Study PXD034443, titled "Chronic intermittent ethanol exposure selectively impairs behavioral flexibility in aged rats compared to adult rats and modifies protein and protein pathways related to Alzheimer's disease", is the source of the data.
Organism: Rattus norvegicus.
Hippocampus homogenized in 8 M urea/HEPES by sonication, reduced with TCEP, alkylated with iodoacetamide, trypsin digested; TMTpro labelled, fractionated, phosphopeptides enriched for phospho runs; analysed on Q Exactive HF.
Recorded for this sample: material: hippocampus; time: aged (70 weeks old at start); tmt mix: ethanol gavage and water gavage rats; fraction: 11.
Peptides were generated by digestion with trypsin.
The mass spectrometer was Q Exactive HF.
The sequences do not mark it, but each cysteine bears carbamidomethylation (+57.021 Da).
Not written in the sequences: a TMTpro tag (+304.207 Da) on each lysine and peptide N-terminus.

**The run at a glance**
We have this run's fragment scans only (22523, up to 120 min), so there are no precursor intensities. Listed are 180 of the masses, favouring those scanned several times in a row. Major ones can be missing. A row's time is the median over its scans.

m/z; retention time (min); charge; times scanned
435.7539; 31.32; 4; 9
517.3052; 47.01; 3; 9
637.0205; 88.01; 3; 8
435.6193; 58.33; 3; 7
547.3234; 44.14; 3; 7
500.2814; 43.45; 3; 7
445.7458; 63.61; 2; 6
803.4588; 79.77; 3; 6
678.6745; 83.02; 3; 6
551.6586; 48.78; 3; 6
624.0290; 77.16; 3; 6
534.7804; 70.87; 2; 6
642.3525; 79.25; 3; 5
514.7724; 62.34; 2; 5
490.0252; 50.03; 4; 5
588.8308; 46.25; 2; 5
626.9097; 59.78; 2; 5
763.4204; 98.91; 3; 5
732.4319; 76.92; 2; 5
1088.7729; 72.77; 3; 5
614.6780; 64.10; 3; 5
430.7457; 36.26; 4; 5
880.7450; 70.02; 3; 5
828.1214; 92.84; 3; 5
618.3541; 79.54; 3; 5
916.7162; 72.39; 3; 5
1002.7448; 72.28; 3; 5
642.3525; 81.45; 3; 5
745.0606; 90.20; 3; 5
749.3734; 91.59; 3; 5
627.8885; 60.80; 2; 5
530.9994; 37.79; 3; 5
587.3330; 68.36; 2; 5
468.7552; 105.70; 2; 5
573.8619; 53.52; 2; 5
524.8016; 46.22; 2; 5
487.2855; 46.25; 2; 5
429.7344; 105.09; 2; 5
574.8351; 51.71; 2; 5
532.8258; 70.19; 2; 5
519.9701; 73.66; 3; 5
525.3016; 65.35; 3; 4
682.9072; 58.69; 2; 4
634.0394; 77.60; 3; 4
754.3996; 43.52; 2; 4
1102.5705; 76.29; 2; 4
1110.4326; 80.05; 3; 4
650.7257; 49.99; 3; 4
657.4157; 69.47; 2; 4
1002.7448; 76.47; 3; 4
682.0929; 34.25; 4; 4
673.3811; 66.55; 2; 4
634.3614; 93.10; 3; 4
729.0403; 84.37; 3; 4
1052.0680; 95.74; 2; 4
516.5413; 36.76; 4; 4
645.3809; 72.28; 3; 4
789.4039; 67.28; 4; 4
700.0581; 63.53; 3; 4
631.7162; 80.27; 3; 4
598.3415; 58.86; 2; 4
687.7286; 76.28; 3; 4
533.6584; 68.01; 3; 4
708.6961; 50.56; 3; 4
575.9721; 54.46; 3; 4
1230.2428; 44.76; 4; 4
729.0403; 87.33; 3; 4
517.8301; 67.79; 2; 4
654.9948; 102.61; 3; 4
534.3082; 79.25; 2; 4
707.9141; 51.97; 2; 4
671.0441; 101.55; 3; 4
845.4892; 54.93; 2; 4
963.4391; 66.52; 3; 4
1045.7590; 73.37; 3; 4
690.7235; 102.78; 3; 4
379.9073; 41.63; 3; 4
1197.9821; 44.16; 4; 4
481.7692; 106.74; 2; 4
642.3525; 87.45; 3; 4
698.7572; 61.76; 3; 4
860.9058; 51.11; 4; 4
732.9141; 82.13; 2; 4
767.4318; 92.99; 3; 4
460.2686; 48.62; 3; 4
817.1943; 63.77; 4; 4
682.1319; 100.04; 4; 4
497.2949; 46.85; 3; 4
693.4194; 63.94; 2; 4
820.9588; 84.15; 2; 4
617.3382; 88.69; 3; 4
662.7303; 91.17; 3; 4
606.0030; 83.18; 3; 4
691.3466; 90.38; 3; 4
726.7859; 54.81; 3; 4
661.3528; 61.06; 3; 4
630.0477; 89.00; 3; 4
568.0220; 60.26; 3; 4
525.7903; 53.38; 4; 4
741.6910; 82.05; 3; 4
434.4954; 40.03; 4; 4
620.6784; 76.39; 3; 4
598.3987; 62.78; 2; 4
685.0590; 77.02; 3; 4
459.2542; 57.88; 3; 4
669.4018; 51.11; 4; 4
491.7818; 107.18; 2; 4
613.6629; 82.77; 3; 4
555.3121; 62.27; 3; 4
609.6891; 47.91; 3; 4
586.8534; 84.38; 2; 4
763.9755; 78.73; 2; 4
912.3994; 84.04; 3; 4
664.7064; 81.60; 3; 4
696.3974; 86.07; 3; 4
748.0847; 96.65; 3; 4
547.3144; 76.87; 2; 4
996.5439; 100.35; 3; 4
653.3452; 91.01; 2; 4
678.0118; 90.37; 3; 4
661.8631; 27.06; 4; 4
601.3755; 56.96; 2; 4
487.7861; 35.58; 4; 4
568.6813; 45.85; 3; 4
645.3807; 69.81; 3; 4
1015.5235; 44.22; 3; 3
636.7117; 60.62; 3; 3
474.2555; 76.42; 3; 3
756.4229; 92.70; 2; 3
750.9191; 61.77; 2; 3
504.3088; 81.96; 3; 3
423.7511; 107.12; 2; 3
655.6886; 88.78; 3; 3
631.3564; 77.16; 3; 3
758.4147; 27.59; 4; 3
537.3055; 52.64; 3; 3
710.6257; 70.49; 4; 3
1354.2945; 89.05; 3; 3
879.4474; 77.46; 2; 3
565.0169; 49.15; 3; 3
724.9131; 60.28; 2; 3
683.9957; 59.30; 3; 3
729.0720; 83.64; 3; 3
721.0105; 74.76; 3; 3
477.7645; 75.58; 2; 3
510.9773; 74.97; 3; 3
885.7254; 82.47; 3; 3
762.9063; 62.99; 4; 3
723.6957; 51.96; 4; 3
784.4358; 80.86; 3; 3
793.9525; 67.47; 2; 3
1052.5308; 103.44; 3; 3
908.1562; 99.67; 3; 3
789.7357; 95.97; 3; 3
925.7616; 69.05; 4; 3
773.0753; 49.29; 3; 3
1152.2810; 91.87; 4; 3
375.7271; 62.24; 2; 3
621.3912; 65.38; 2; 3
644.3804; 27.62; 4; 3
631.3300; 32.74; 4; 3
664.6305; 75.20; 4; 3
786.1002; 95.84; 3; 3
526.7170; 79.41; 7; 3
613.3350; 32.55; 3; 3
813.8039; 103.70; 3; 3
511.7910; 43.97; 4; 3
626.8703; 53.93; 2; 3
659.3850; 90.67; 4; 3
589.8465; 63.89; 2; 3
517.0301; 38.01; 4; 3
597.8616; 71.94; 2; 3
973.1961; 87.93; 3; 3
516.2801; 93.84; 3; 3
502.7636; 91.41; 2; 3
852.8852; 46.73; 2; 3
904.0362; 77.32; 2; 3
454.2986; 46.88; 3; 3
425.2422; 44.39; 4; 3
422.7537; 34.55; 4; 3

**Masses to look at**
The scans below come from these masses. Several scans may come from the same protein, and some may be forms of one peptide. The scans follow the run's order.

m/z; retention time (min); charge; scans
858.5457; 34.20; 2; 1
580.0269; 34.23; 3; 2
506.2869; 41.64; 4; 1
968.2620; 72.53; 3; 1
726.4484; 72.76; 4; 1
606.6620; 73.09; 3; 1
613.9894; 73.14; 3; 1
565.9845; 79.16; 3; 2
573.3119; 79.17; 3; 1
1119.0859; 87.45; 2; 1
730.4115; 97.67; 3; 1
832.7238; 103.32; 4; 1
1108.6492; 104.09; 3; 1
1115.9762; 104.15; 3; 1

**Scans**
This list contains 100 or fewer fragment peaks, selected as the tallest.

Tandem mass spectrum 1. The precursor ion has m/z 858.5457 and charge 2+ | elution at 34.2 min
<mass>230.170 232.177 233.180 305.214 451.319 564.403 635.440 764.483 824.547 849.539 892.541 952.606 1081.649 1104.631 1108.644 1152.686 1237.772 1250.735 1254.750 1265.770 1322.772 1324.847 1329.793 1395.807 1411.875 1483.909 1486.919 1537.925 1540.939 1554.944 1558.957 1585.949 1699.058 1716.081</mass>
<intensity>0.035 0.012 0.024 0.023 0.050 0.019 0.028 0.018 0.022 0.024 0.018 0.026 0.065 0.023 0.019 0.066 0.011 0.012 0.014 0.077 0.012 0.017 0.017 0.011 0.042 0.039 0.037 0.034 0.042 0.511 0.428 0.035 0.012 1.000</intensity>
Ranking:
  SKQEALK | 99%
From: F-actin-capping protein subunit beta (Capzb, Q5XI32) (or a close relative)
Peak labels: y1 = 451.32; y2 = 564.40; y3 = 635.44; y4 = 764.48; y5 = 892.54; y6 = 1324.85; b2 = 824.55; b3 = 952.61; b4 = 1081.65; b5 = 1152.69; b6 = 1265.77; a6 = 1237.77; precursor-H2O++ = 849.54; precursor = 1716.08; cleaved tag = 305.21

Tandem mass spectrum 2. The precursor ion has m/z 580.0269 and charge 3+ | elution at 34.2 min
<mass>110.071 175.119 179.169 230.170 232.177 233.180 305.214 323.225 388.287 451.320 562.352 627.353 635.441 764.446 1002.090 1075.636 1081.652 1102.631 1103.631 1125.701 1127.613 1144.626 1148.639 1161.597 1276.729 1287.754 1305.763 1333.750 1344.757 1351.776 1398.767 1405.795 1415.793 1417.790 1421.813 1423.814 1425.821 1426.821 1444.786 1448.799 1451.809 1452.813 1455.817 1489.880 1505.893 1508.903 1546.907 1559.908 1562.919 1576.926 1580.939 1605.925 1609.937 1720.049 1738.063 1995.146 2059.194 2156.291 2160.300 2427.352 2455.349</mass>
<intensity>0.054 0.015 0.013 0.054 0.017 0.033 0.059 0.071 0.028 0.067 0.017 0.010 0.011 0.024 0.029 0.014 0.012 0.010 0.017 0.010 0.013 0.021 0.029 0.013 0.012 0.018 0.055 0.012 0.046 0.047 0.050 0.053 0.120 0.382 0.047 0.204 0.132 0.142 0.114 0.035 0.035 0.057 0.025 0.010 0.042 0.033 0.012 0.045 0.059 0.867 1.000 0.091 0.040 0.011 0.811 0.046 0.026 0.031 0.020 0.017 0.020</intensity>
Ranking: no peptide assigned

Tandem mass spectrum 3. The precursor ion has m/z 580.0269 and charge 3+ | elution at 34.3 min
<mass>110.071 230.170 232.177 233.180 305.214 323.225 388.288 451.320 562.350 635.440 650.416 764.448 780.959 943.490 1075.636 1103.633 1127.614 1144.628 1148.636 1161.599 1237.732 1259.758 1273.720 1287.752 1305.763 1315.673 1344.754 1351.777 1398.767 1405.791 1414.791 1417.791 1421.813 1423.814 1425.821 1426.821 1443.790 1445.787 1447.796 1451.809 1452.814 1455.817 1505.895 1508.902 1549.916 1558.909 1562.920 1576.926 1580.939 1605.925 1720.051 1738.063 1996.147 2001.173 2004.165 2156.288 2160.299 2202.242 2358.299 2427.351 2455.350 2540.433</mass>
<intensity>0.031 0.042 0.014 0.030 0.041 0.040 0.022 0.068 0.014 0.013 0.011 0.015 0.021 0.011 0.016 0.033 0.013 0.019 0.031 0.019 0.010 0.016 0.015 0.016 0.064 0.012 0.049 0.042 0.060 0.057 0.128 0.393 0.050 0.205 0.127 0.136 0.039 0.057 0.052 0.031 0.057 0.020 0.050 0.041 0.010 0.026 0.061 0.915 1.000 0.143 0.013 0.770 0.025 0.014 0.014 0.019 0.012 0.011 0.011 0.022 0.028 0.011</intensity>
Ranking: unidentified

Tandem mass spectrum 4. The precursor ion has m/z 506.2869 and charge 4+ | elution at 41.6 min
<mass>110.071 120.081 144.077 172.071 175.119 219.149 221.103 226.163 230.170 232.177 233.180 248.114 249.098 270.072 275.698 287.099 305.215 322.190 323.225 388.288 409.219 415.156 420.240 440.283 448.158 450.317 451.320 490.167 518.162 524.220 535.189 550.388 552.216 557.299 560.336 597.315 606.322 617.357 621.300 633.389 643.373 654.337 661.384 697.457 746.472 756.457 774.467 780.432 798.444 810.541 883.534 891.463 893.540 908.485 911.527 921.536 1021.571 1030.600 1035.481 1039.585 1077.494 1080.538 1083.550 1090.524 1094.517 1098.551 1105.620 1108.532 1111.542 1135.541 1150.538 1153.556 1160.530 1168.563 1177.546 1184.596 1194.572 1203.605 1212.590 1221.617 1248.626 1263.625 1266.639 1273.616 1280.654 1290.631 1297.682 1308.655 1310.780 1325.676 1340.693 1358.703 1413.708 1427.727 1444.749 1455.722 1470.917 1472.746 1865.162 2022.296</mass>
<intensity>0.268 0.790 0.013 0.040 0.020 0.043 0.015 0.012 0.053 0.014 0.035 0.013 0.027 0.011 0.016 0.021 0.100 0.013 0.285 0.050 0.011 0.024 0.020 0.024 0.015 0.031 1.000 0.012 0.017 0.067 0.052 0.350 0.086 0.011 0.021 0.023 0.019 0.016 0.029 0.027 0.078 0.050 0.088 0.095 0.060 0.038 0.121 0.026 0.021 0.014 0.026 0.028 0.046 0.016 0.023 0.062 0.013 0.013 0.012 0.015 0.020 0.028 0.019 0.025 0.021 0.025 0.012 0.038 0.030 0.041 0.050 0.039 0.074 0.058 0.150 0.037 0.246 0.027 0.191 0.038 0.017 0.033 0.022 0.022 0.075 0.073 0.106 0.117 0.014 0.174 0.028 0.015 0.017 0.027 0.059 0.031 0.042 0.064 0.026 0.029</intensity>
Ranking:
  NGDQHPSATLFVK | 90%
From: 1-phosphatidylinositol 4,5-bisphosphate phosphodiesterase delta-1 (Plcd1, P10688)
Peak labels: y1 = 451.32; y1++ = 226.16; y2 = 550.39; y2++ = 275.70; y3 = 697.46; y4 = 810.54; b8 = 1111.54; b9 = 1212.59; b10 = 1325.68; b11 = 1472.75; b8-NH3 = 1094.52; b9-H2O = 1194.57; b10-NH3 = 1308.66; b10-H2O++ = 654.34; b11-NH3 = 1455.72; a8 = 1083.55; a9 = 1184.60; a10 = 1297.68; a11 = 1444.75; H immonium = 110.07; F immonium = 120.08; cleaved tag = 305.22

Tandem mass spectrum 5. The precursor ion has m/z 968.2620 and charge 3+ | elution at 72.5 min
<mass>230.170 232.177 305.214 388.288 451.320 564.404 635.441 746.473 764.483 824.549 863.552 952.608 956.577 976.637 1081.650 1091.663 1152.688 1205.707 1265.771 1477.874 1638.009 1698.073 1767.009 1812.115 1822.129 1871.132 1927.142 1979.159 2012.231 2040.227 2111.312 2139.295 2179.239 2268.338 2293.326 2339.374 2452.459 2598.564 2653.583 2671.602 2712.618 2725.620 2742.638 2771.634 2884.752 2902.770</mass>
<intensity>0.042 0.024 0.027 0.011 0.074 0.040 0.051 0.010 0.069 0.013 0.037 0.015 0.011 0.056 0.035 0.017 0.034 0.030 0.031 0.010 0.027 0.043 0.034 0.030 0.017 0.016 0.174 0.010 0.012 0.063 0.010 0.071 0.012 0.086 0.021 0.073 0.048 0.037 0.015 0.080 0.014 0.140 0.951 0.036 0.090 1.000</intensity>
Relative to scan 1, the neutral mass is about 1186.69 Da heavier. Shared peaks include that scan's b3, b4, b5, b6, y1, y2, y3 and y4.
Ranking:
  SKQEALKNDLVEALK | 99%
From: F-actin-capping protein subunit beta (Capzb, Q5XI32)
Peak labels: y1 = 451.32; y2 = 564.40; y3 = 635.44; y4 = 764.48; y5 = 863.55; y6 = 976.64; y7 = 1091.66; y8 = 1205.71; y9 = 1638.01; y11 = 1822.13; b2 = 824.55; b3 = 952.61; b4 = 1081.65; b5 = 1152.69; b6 = 1265.77; b7 = 1698.07; b8 = 1812.12; b9 = 1927.14; b10 = 2040.23; b11 = 2139.30; b12 = 2268.34; b13 = 2339.37; b14 = 2452.46; y4-H2O = 746.47; a10 = 2012.23; a11 = 2111.31; precursor = 2902.77; cleaved tag = 305.21

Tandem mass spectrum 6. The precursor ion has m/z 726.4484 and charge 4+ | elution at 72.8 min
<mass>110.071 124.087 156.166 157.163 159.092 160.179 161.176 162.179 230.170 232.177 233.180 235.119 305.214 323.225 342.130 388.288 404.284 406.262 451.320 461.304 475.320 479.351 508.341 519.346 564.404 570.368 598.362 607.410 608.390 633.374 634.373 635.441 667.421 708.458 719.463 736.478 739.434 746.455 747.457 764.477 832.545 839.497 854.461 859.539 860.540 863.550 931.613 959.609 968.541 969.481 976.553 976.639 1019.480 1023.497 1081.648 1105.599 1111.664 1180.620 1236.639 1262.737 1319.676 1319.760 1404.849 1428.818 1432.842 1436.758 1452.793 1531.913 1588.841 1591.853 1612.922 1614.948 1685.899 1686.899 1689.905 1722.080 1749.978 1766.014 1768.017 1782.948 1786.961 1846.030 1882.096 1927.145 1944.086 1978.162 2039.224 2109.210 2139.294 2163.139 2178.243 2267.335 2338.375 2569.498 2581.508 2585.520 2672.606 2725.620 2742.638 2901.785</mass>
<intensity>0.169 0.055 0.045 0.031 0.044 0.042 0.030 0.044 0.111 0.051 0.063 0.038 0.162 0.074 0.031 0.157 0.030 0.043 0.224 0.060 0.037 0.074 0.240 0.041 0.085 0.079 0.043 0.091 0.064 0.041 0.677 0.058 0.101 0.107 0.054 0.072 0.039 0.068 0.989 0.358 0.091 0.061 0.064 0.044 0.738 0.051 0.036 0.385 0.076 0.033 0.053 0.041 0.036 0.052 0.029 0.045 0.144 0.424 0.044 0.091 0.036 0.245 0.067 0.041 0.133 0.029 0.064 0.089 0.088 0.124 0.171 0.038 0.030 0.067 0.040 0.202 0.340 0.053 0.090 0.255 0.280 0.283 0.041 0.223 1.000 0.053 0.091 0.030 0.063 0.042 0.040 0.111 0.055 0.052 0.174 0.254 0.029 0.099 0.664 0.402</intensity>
Same neutral mass as scan 5, in a different charge state and at about the same time. Recurring here: scan 5's b9, b11, y1, y2, y3, y4, y5 and y6.
Ranking:
  SKQEALKNDLVEALK | 99%
From: F-actin-capping protein subunit beta (Capzb, Q5XI32)
Peak labels: y1 = 451.32; y2 = 564.40; y3 = 635.44; y4 = 764.48; y5 = 863.55; y6 = 976.64; b4 = 1081.65; b9 = 1927.15; b11 = 2139.29; y4-NH3 = 747.46; y6-NH3 = 959.61; cleaved tag = 305.21

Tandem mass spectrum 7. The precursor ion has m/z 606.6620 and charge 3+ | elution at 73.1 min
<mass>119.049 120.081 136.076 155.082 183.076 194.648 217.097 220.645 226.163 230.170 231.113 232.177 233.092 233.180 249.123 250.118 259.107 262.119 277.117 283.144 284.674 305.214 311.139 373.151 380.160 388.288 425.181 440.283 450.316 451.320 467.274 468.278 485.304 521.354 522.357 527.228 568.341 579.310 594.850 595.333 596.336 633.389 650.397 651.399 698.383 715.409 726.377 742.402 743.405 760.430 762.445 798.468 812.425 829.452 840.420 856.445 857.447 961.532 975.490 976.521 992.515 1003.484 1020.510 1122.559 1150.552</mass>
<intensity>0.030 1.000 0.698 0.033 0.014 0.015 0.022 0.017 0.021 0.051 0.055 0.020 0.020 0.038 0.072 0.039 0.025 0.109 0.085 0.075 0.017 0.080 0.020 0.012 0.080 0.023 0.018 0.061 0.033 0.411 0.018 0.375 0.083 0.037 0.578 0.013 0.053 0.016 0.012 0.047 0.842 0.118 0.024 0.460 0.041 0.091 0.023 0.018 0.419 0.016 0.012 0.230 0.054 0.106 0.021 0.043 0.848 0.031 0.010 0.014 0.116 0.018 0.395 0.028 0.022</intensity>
Ranking:
  YQFNYFEAK | 99%
From: Hyaluronan and proteoglycan link protein 2 (Hapln2, Q9ESM2)
Peak labels: y1 = 451.32; y1++ = 226.16; y2 = 522.36; y3 = 651.40; y4 = 798.47; y5 = 961.53; b1 = 468.28; b2 = 596.34; b3 = 743.41; b4 = 857.45; b5 = 1020.51; y3-H2O = 633.39; b2-NH3 = 579.31; b3-NH3 = 726.38; b4-NH3 = 840.42; b5-NH3 = 1003.48; b6-NH3 = 1150.55; a1 = 440.28; a2 = 568.34; a3 = 715.41; a4 = 829.45; a5 = 992.52; int(FE-CO) = 249.12; int(FE-H2O) = 259.11; int(FN) = 262.12; int(FE) = 277.12; int(YF-CO) = 283.14; int(YF) = 311.14; int(FNY) = 425.18; F immonium = 120.08; Y immonium = 136.08; cleaved tag = 305.21

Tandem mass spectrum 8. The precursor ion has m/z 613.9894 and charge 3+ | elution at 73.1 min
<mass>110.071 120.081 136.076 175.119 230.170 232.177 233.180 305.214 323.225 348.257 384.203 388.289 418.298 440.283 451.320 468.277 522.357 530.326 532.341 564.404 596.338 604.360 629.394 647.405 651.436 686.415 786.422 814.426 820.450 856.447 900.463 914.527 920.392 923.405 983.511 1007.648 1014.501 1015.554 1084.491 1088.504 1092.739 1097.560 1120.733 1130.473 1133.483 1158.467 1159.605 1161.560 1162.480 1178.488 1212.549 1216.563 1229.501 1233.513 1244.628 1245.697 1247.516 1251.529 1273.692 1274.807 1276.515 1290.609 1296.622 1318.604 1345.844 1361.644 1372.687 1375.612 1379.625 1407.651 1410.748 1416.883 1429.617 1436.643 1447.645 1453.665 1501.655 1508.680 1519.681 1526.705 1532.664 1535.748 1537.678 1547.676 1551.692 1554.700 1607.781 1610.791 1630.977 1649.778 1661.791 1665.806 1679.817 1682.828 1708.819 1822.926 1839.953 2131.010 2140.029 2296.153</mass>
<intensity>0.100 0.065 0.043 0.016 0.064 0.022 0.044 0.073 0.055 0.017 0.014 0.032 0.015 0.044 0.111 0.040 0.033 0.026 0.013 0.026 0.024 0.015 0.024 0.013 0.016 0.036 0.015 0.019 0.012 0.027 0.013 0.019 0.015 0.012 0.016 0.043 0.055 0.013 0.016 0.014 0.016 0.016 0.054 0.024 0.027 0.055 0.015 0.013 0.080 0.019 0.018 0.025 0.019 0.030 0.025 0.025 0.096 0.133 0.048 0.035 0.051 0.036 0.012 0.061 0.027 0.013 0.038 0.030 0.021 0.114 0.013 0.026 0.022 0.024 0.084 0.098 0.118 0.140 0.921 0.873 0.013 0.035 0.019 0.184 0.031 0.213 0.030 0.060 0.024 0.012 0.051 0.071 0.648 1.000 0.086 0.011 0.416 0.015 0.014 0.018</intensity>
Ranking:
  YQFNYFEAK plus a sodium ion in place of a proton (+21.982 Da), site not determined | 40%
From: Hyaluronan and proteoglycan link protein 2 (Hapln2, Q9ESM2), if the peptide is right
Peak labels: y1 = 451.32; y2 = 522.36; y4 = 820.45; y5 = 983.51; y6 = 1097.56; y7 = 1244.63; y8 = 1372.69; b1 = 468.28; b2 = 596.34; b7 = 1318.60; a1 = 440.28; a7 = 1290.61; precursor = 1839.95; F immonium = 120.08; Y immonium = 136.08; cleaved tag = 305.21

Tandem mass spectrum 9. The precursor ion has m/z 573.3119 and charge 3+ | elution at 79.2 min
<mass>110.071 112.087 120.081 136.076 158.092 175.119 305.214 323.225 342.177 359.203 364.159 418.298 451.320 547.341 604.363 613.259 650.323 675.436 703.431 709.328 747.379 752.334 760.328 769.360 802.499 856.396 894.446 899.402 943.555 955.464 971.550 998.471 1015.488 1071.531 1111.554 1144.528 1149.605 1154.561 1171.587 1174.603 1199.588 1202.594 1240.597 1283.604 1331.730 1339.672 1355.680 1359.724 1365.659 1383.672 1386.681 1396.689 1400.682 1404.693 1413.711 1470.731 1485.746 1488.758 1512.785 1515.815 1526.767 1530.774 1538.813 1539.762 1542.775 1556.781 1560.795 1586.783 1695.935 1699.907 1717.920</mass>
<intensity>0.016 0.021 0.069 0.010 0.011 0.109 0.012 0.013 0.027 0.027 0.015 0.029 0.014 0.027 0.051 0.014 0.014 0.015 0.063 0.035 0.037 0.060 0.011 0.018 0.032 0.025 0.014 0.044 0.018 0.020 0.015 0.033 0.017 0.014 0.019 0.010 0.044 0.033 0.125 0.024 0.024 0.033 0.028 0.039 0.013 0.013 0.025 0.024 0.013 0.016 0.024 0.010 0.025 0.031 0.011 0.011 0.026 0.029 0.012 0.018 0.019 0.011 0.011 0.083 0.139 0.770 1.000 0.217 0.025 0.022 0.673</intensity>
Ranking: no peptide assigned

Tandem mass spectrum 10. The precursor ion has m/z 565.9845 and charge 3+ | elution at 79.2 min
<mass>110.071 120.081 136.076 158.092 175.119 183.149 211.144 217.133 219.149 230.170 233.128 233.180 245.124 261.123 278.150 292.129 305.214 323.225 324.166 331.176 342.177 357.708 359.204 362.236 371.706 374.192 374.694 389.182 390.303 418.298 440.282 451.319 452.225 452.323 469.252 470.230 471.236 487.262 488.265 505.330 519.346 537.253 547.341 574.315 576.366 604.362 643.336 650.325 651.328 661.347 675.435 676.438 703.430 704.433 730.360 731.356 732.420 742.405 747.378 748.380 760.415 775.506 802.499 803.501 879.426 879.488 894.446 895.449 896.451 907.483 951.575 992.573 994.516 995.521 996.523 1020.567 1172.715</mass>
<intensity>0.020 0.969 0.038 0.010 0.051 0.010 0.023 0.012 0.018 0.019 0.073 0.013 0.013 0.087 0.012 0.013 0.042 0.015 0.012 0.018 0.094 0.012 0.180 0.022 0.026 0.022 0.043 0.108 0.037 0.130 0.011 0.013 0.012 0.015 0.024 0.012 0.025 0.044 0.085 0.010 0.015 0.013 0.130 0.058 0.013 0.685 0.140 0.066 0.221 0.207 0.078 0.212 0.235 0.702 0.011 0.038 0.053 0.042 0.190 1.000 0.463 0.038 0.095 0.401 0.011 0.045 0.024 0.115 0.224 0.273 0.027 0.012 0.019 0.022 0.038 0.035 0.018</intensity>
Ranking:
  LEGVVFPYQPSR | 99%
From: Hyaluronan and proteoglycan link protein 2 (Hapln2, Q9ESM2)
Peak labels: y1 = 175.12; y3 = 359.20; y4 = 487.26; y5 = 650.33; y6 = 747.38; y6++ = 374.19; y7 = 894.45; b1 = 418.30; b2 = 547.34; b3 = 604.36; b4 = 703.43; b5 = 802.50; y1-NH3 = 158.09; y2-NH3 = 245.12; y3-NH3 = 342.18; y4-H2O = 469.25; y4-NH3 = 470.23; a1 = 390.30; a2 = 519.35; a3 = 576.37; a4 = 675.44; int(PYQ) = 389.18; F immonium = 120.08; Y immonium = 136.08; cleaved tag = 305.21

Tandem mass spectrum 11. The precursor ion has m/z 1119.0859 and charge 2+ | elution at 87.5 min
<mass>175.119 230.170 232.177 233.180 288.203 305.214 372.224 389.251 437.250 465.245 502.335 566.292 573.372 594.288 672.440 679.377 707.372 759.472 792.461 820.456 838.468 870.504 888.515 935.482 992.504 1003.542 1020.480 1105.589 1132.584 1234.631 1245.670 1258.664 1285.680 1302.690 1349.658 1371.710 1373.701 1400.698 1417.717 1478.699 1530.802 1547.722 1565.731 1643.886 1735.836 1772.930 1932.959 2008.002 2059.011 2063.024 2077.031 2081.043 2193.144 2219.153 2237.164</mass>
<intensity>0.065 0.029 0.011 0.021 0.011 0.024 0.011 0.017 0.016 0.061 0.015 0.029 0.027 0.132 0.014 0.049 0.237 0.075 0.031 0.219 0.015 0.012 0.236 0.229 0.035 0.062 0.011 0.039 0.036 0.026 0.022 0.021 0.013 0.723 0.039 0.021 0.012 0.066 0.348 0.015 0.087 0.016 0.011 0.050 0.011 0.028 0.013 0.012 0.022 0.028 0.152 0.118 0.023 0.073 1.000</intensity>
Ranking:
  CELIN[+0.9840]GIEDESVALTLR | 99%
From: Hyaluronan and proteoglycan link protein 2 (Hapln2, Q9ESM2)
Peak labels: y1 = 175.12; y2 = 288.20; y3 = 389.25; y4 = 502.34; y5 = 573.37; y6 = 672.44; y7 = 759.47; y8 = 888.52; y9 = 1003.54; y10 = 1132.58; y11 = 1245.67; y12 = 1302.69; y13 = 1417.72; y14 = 1530.80; y15 = 1643.89; y16 = 1772.93; b1 = 465.25; b2 = 594.29; b3 = 707.37; b4 = 820.46; b5 = 935.48; b6 = 992.50; b7 = 1105.59; b8 = 1234.63; b9 = 1349.66; b10 = 1478.70; b11 = 1565.73; b13 = 1735.84; y3-NH3 = 372.22; y8-H2O = 870.50; y13-NH3 = 1400.70; b11-H2O = 1547.72; b15-NH3 = 1932.96; a1 = 437.25; a2 = 566.29; a3 = 679.38; a4 = 792.46; precursor = 2237.16; cleaved tag = 305.21

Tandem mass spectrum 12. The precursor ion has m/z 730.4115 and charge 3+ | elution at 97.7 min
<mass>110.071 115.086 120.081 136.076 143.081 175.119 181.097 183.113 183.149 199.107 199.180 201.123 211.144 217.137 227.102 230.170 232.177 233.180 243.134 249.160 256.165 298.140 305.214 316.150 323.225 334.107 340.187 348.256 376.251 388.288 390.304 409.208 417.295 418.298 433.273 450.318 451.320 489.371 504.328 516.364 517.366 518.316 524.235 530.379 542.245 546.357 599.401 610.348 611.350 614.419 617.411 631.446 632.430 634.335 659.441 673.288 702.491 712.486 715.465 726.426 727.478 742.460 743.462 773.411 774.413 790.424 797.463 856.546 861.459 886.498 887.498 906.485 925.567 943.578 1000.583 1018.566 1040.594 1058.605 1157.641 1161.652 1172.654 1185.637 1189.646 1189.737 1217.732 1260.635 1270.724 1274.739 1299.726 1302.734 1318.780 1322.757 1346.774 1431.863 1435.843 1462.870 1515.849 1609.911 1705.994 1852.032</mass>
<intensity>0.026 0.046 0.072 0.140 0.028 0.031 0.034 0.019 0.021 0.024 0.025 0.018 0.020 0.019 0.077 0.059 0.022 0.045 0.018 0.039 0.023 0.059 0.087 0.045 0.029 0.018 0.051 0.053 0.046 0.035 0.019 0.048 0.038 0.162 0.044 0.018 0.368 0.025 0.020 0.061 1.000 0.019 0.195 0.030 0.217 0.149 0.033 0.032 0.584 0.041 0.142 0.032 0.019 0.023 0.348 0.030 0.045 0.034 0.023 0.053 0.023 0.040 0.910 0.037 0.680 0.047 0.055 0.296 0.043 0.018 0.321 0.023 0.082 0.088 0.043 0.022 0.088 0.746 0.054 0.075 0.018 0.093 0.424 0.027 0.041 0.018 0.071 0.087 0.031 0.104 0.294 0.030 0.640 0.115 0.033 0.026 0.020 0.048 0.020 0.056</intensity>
Ranking:
  LVPELSDMIIYCK | 99%
From: 1-phosphatidylinositol 4,5-bisphosphate phosphodiesterase delta-1 (Plcd1, P10688)
Peak labels: y1 = 451.32; y2 = 611.35; y3 = 774.41; y4 = 887.50; y5 = 1000.58; b1 = 418.30; b2 = 517.37; b3 = 614.42; b4 = 743.46; b5 = 856.55; b6 = 943.58; b7 = 1058.61; b8 = 1189.65; b9 = 1302.73; b6-H2O = 925.57; b7-H2O = 1040.59; a1 = 390.30; a2 = 489.37; a4 = 715.47; a8 = 1161.65; a9 = 1274.74; int(LS-H2O) = 183.11; int(PE-CO) = 199.11; int(LS) = 201.12; int(PE) = 227.10; int(EL) = 243.13; int(LSD-H2O) = 298.14; int(LSD) = 316.15; int(SDM) = 334.11; int(PEL) = 340.19; int(PELSD) = 542.25; int(PELSDM) = 673.29; Y immonium = 136.08; cleaved tag = 305.21

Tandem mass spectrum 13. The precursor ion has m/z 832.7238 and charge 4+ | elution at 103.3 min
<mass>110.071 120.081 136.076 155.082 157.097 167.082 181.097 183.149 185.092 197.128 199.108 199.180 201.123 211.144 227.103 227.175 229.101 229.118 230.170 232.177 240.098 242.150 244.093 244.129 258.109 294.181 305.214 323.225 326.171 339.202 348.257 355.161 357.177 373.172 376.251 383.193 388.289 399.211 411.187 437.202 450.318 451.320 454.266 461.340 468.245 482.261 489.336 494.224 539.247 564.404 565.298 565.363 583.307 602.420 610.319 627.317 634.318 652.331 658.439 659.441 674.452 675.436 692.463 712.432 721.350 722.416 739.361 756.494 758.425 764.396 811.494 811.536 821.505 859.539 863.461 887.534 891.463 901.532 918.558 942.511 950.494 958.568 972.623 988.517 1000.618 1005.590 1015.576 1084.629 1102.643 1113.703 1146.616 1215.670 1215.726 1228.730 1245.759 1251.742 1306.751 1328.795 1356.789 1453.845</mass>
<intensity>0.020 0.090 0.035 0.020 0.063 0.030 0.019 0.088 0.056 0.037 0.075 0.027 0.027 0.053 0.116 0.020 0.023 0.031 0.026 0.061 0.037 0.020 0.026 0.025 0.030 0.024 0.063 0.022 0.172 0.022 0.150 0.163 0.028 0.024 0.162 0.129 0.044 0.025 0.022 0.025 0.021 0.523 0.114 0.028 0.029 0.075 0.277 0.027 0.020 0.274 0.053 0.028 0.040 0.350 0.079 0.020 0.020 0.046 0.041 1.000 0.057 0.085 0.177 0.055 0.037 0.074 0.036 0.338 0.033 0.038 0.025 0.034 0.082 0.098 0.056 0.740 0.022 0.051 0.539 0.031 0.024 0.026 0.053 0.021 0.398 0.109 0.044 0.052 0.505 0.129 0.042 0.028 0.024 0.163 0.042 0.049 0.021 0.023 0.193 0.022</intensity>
Ranking:
  AILGPMLLDQPLDGVTSSLPSPEQLK | 99%
From: a variant or close relative of 1-phosphatidylinositol 4,5-bisphosphate phosphodiesterase delta-1 (Plcd1, P10688)
Peak labels: y1 = 451.32; y2 = 564.40; y3 = 692.46; y4 = 821.51; y5 = 918.56; y6 = 1005.59; y7 = 1102.64; y8 = 1215.73; b1 = 376.25; b2 = 489.34; b3 = 602.42; b4 = 659.44; b5 = 756.49; b6 = 887.53; b7 = 1000.62; b8 = 1113.70; b9 = 1228.73; b10 = 1356.79; b11 = 1453.85; y3-H2O = 674.45; y3-NH3 = 675.44; y5-NH3 = 901.53; y7-H2O = 1084.63; a1 = 348.26; a2 = 461.34; a6 = 859.54; a7 = 972.62; a10 = 1328.80; int(GP) = 155.08; int(GV) = 157.10; int(PS-H2O) = 167.08; int(PL-CO) = 183.15; int(PS) = 185.09; int(PE-CO) = 199.11; int(IL-CO) = 199.18; int(VT) = 201.12; int(PL) = 211.14; int(PE) = 227.10; int(IL) = 227.18; int(PM) = 229.10; int(LD) = 229.12; int(EQ-H2O) = 240.10; int(QL) = 242.15; int(DQ) = 244.09; int(EQ) = 258.11; int(PLD) = 326.17; int(QPL) = 339.20; int(PEQ) = 355.16; int(LDQ) = 357.18; int(DGVT) = 373.17; int(PLDG) = 383.19; int(PSPE) = 411.19; int(PEQL) = 468.25; int(PLDGV) = 482.26; int(PSPEQ) = 539.25; int(PLDGVT) = 583.31; int(PSPEQL) = 652.33; cleaved tag = 305.21

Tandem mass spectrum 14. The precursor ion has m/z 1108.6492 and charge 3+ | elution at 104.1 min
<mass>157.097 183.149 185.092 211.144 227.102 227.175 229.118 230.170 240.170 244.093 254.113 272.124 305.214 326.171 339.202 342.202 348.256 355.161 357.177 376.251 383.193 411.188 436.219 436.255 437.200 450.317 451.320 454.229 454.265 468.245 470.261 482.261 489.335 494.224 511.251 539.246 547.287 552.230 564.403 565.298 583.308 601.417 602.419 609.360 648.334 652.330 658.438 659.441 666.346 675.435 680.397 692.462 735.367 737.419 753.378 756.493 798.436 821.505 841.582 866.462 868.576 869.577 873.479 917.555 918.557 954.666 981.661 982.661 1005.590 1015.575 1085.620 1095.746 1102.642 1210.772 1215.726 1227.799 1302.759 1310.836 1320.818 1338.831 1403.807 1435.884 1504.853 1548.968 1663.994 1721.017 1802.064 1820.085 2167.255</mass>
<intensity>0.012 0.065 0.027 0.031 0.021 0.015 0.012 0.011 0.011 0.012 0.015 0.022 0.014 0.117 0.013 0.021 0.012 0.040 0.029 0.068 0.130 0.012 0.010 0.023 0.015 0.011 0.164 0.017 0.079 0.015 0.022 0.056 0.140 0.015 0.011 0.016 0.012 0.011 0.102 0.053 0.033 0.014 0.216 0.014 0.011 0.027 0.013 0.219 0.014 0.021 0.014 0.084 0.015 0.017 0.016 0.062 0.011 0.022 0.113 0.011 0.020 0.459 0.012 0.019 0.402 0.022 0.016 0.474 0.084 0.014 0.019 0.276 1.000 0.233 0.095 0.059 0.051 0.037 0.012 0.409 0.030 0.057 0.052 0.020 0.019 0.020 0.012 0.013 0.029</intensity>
Ranking:
  AILGPILLDQPLDGVTTSLPSPEQLK | 99%
From: 1-phosphatidylinositol 4,5-bisphosphate phosphodiesterase delta-1 (Plcd1, P10688)
Peak labels: y1 = 451.32; y2 = 564.40; y3 = 692.46; y4 = 821.51; y5 = 918.56; y6 = 1005.59; y7 = 1102.64; y8 = 1215.73; y9 = 1302.76; y10 = 1403.81; y11 = 1504.85; b1 = 376.25; b2 = 489.34; b3 = 602.42; b4 = 659.44; b5 = 756.49; b6 = 869.58; b7 = 982.66; b8 = 1095.75; b9 = 1210.77; b10 = 1338.83; b11 = 1435.88; b12 = 1548.97; b13 = 1663.99; b14 = 1721.02; b15 = 1820.09; y3-NH3 = 675.44; y7-NH3 = 1085.62; b10-H2O = 1320.82; b15-H2O = 1802.06; a1 = 348.26; a6 = 841.58; a7 = 954.67; a10 = 1310.84; int(GV) = 157.10; int(PI-CO) = 183.15; int(PS) = 185.09; int(PI) = 211.14; int(PE) = 227.10; int(IL) = 227.18; int(LD) = 229.12; int(DQ) = 244.09; int(DGV) = 272.12; int(PLD) = 326.17; int(QPL) = 339.20; int(LLD) = 342.20; int(PEQ) = 355.16; int(LDQ) = 357.18; int(PLDG) = 383.19; int(PSPE) = 411.19; int(LDQP) = 454.23; int(PEQL) = 468.25; int(LLDQ) = 470.26; int(PLDGV) = 482.26; int(PSPEQ) = 539.25; int(PLDGVT) = 583.31; int(PSPEQL) = 652.33; int(PILLDQ) = 680.40; cleaved tag = 305.21

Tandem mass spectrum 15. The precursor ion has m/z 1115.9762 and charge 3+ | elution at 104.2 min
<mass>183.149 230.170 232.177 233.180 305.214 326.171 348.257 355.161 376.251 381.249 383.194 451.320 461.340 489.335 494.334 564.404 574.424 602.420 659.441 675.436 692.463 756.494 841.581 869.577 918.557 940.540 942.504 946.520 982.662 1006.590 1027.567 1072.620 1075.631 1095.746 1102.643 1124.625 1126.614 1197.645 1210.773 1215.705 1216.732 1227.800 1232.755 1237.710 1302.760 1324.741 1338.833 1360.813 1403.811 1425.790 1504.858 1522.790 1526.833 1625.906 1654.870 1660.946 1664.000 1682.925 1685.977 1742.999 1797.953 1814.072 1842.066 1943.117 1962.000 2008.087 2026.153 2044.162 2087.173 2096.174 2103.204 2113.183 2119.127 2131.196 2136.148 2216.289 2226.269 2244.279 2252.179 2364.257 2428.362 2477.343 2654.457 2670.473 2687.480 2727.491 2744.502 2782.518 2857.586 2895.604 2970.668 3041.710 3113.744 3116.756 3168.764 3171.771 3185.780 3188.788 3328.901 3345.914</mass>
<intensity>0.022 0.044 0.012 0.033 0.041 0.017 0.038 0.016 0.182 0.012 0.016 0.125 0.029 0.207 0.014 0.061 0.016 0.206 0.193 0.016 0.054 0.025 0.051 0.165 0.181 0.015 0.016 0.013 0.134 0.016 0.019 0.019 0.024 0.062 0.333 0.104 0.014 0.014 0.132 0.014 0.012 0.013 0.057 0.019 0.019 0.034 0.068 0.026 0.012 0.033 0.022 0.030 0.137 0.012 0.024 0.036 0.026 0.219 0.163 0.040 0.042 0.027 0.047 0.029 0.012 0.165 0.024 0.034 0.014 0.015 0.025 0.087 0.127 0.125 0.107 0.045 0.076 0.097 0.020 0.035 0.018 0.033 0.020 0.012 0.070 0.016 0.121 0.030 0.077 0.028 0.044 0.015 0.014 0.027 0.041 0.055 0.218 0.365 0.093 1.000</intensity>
Compared with scan 14, this peptide measures about 21.98 Da heavier. The peaks in common include that scan's y1, y2, y3, y5, y7, y9, y10 and y11. Shifted by that mass: scan 14's b13 to 1685.98, b14 to 1743.00, b15 to 1842.07.
Ranking:
  AILGPILLDQPLDGVTTSLPSPEQLK plus a sodium ion in place of a proton (+21.982 Da), site not determined | 90%
From: 1-phosphatidylinositol 4,5-bisphosphate phosphodiesterase delta-1 (Plcd1, P10688)
Peak labels: y1 = 451.32; y2 = 564.40; y3 = 692.46; y5 = 918.56; y7 = 1102.64; y9 = 1302.76; y10 = 1403.81; y11 = 1504.86; y13 = 1660.95; y14 = 1797.95; y16 = 2008.09; y17 = 2136.15; y19 = 2364.26; y20 = 2477.34; y22 = 2687.48; y23 = 2744.50; y24 = 2857.59; y25 = 2970.67; b1 = 376.25; b2 = 489.34; b3 = 602.42; b4 = 659.44; b5 = 756.49; b6 = 869.58; b7 = 982.66; b8 = 1095.75; b9 = 1210.77; b10 = 1338.83; b13 = 1685.98; b14 = 1743.00; b15 = 1842.07; b16 = 1943.12; b17 = 2044.16; b18 = 2131.20; b19 = 2244.28; b21 = 2428.36; b23 = 2654.46; b24 = 2782.52; b25 = 2895.60; y3-NH3 = 675.44; y17-NH3 = 2119.13; y22-NH3 = 2670.47; y23-NH3 = 2727.49; b17-H2O = 2026.15; b18-H2O = 2113.18; b19-H2O = 2226.27; a1 = 348.26; a2 = 461.34; a3 = 574.42; a6 = 841.58; a15 = 1814.07; a18 = 2103.20; a19 = 2216.29; precursor = 3345.91; int(PEQ) = 355.16; int(ILGP) = 381.25; cleaved tag = 305.21

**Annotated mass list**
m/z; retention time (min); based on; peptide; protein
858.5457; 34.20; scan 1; SKQEALK; Capzb (or a close relative)
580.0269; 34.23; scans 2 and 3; not assigned; -
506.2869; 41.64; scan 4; NGDQHPSATLFVK; Plcd1
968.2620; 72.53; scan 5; SKQEALKNDLVEALK; Capzb
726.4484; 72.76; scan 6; SKQEALKNDLVEALK; Capzb
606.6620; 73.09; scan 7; YQFNYFEAK; Hapln2
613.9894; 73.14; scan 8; YQFNYFEAK + a sodium ion in place of a proton (+21.982 Da) (site open) (only a guess); Hapln2, if the peptide is right
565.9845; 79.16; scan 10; LEGVVFPYQPSR; Hapln2
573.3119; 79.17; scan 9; not assigned; -
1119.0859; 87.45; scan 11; CELIN[+0.9840]GIEDESVALTLR; Hapln2
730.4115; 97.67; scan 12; LVPELSDMIIYCK; Plcd1
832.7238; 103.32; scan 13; AILGPMLLDQPLDGVTSSLPSPEQLK; a variant or close relative of Plcd1
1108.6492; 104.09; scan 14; AILGPILLDQPLDGVTTSLPSPEQLK; Plcd1
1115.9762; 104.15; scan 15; AILGPILLDQPLDGVTTSLPSPEQLK, carrying a sodium ion in place of a proton (+21.982 Da) at an undetermined site; Plcd1

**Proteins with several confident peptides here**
- Scans 1, 5 and 6: 2 peptides of F-actin-capping protein subunit beta (Capzb, Q5XI32). These scans cover residues 253-267 of its 272 residues. 1 of the peptides could also come from a close relative.
- Scans 4, 12, 13, 14 and 15: 4 peptides of 1-phosphatidylinositol 4,5-bisphosphate phosphodiesterase delta-1 (Plcd1, P10688) or of its close relatives.
- Scans 7, 10 and 11: 3 peptides of Hyaluronan and proteoglycan link protein 2 (Hapln2, Q9ESM2). These scans cover residues 129-157 and 160-168 of its 341 residues. Scan 8 may belong here too.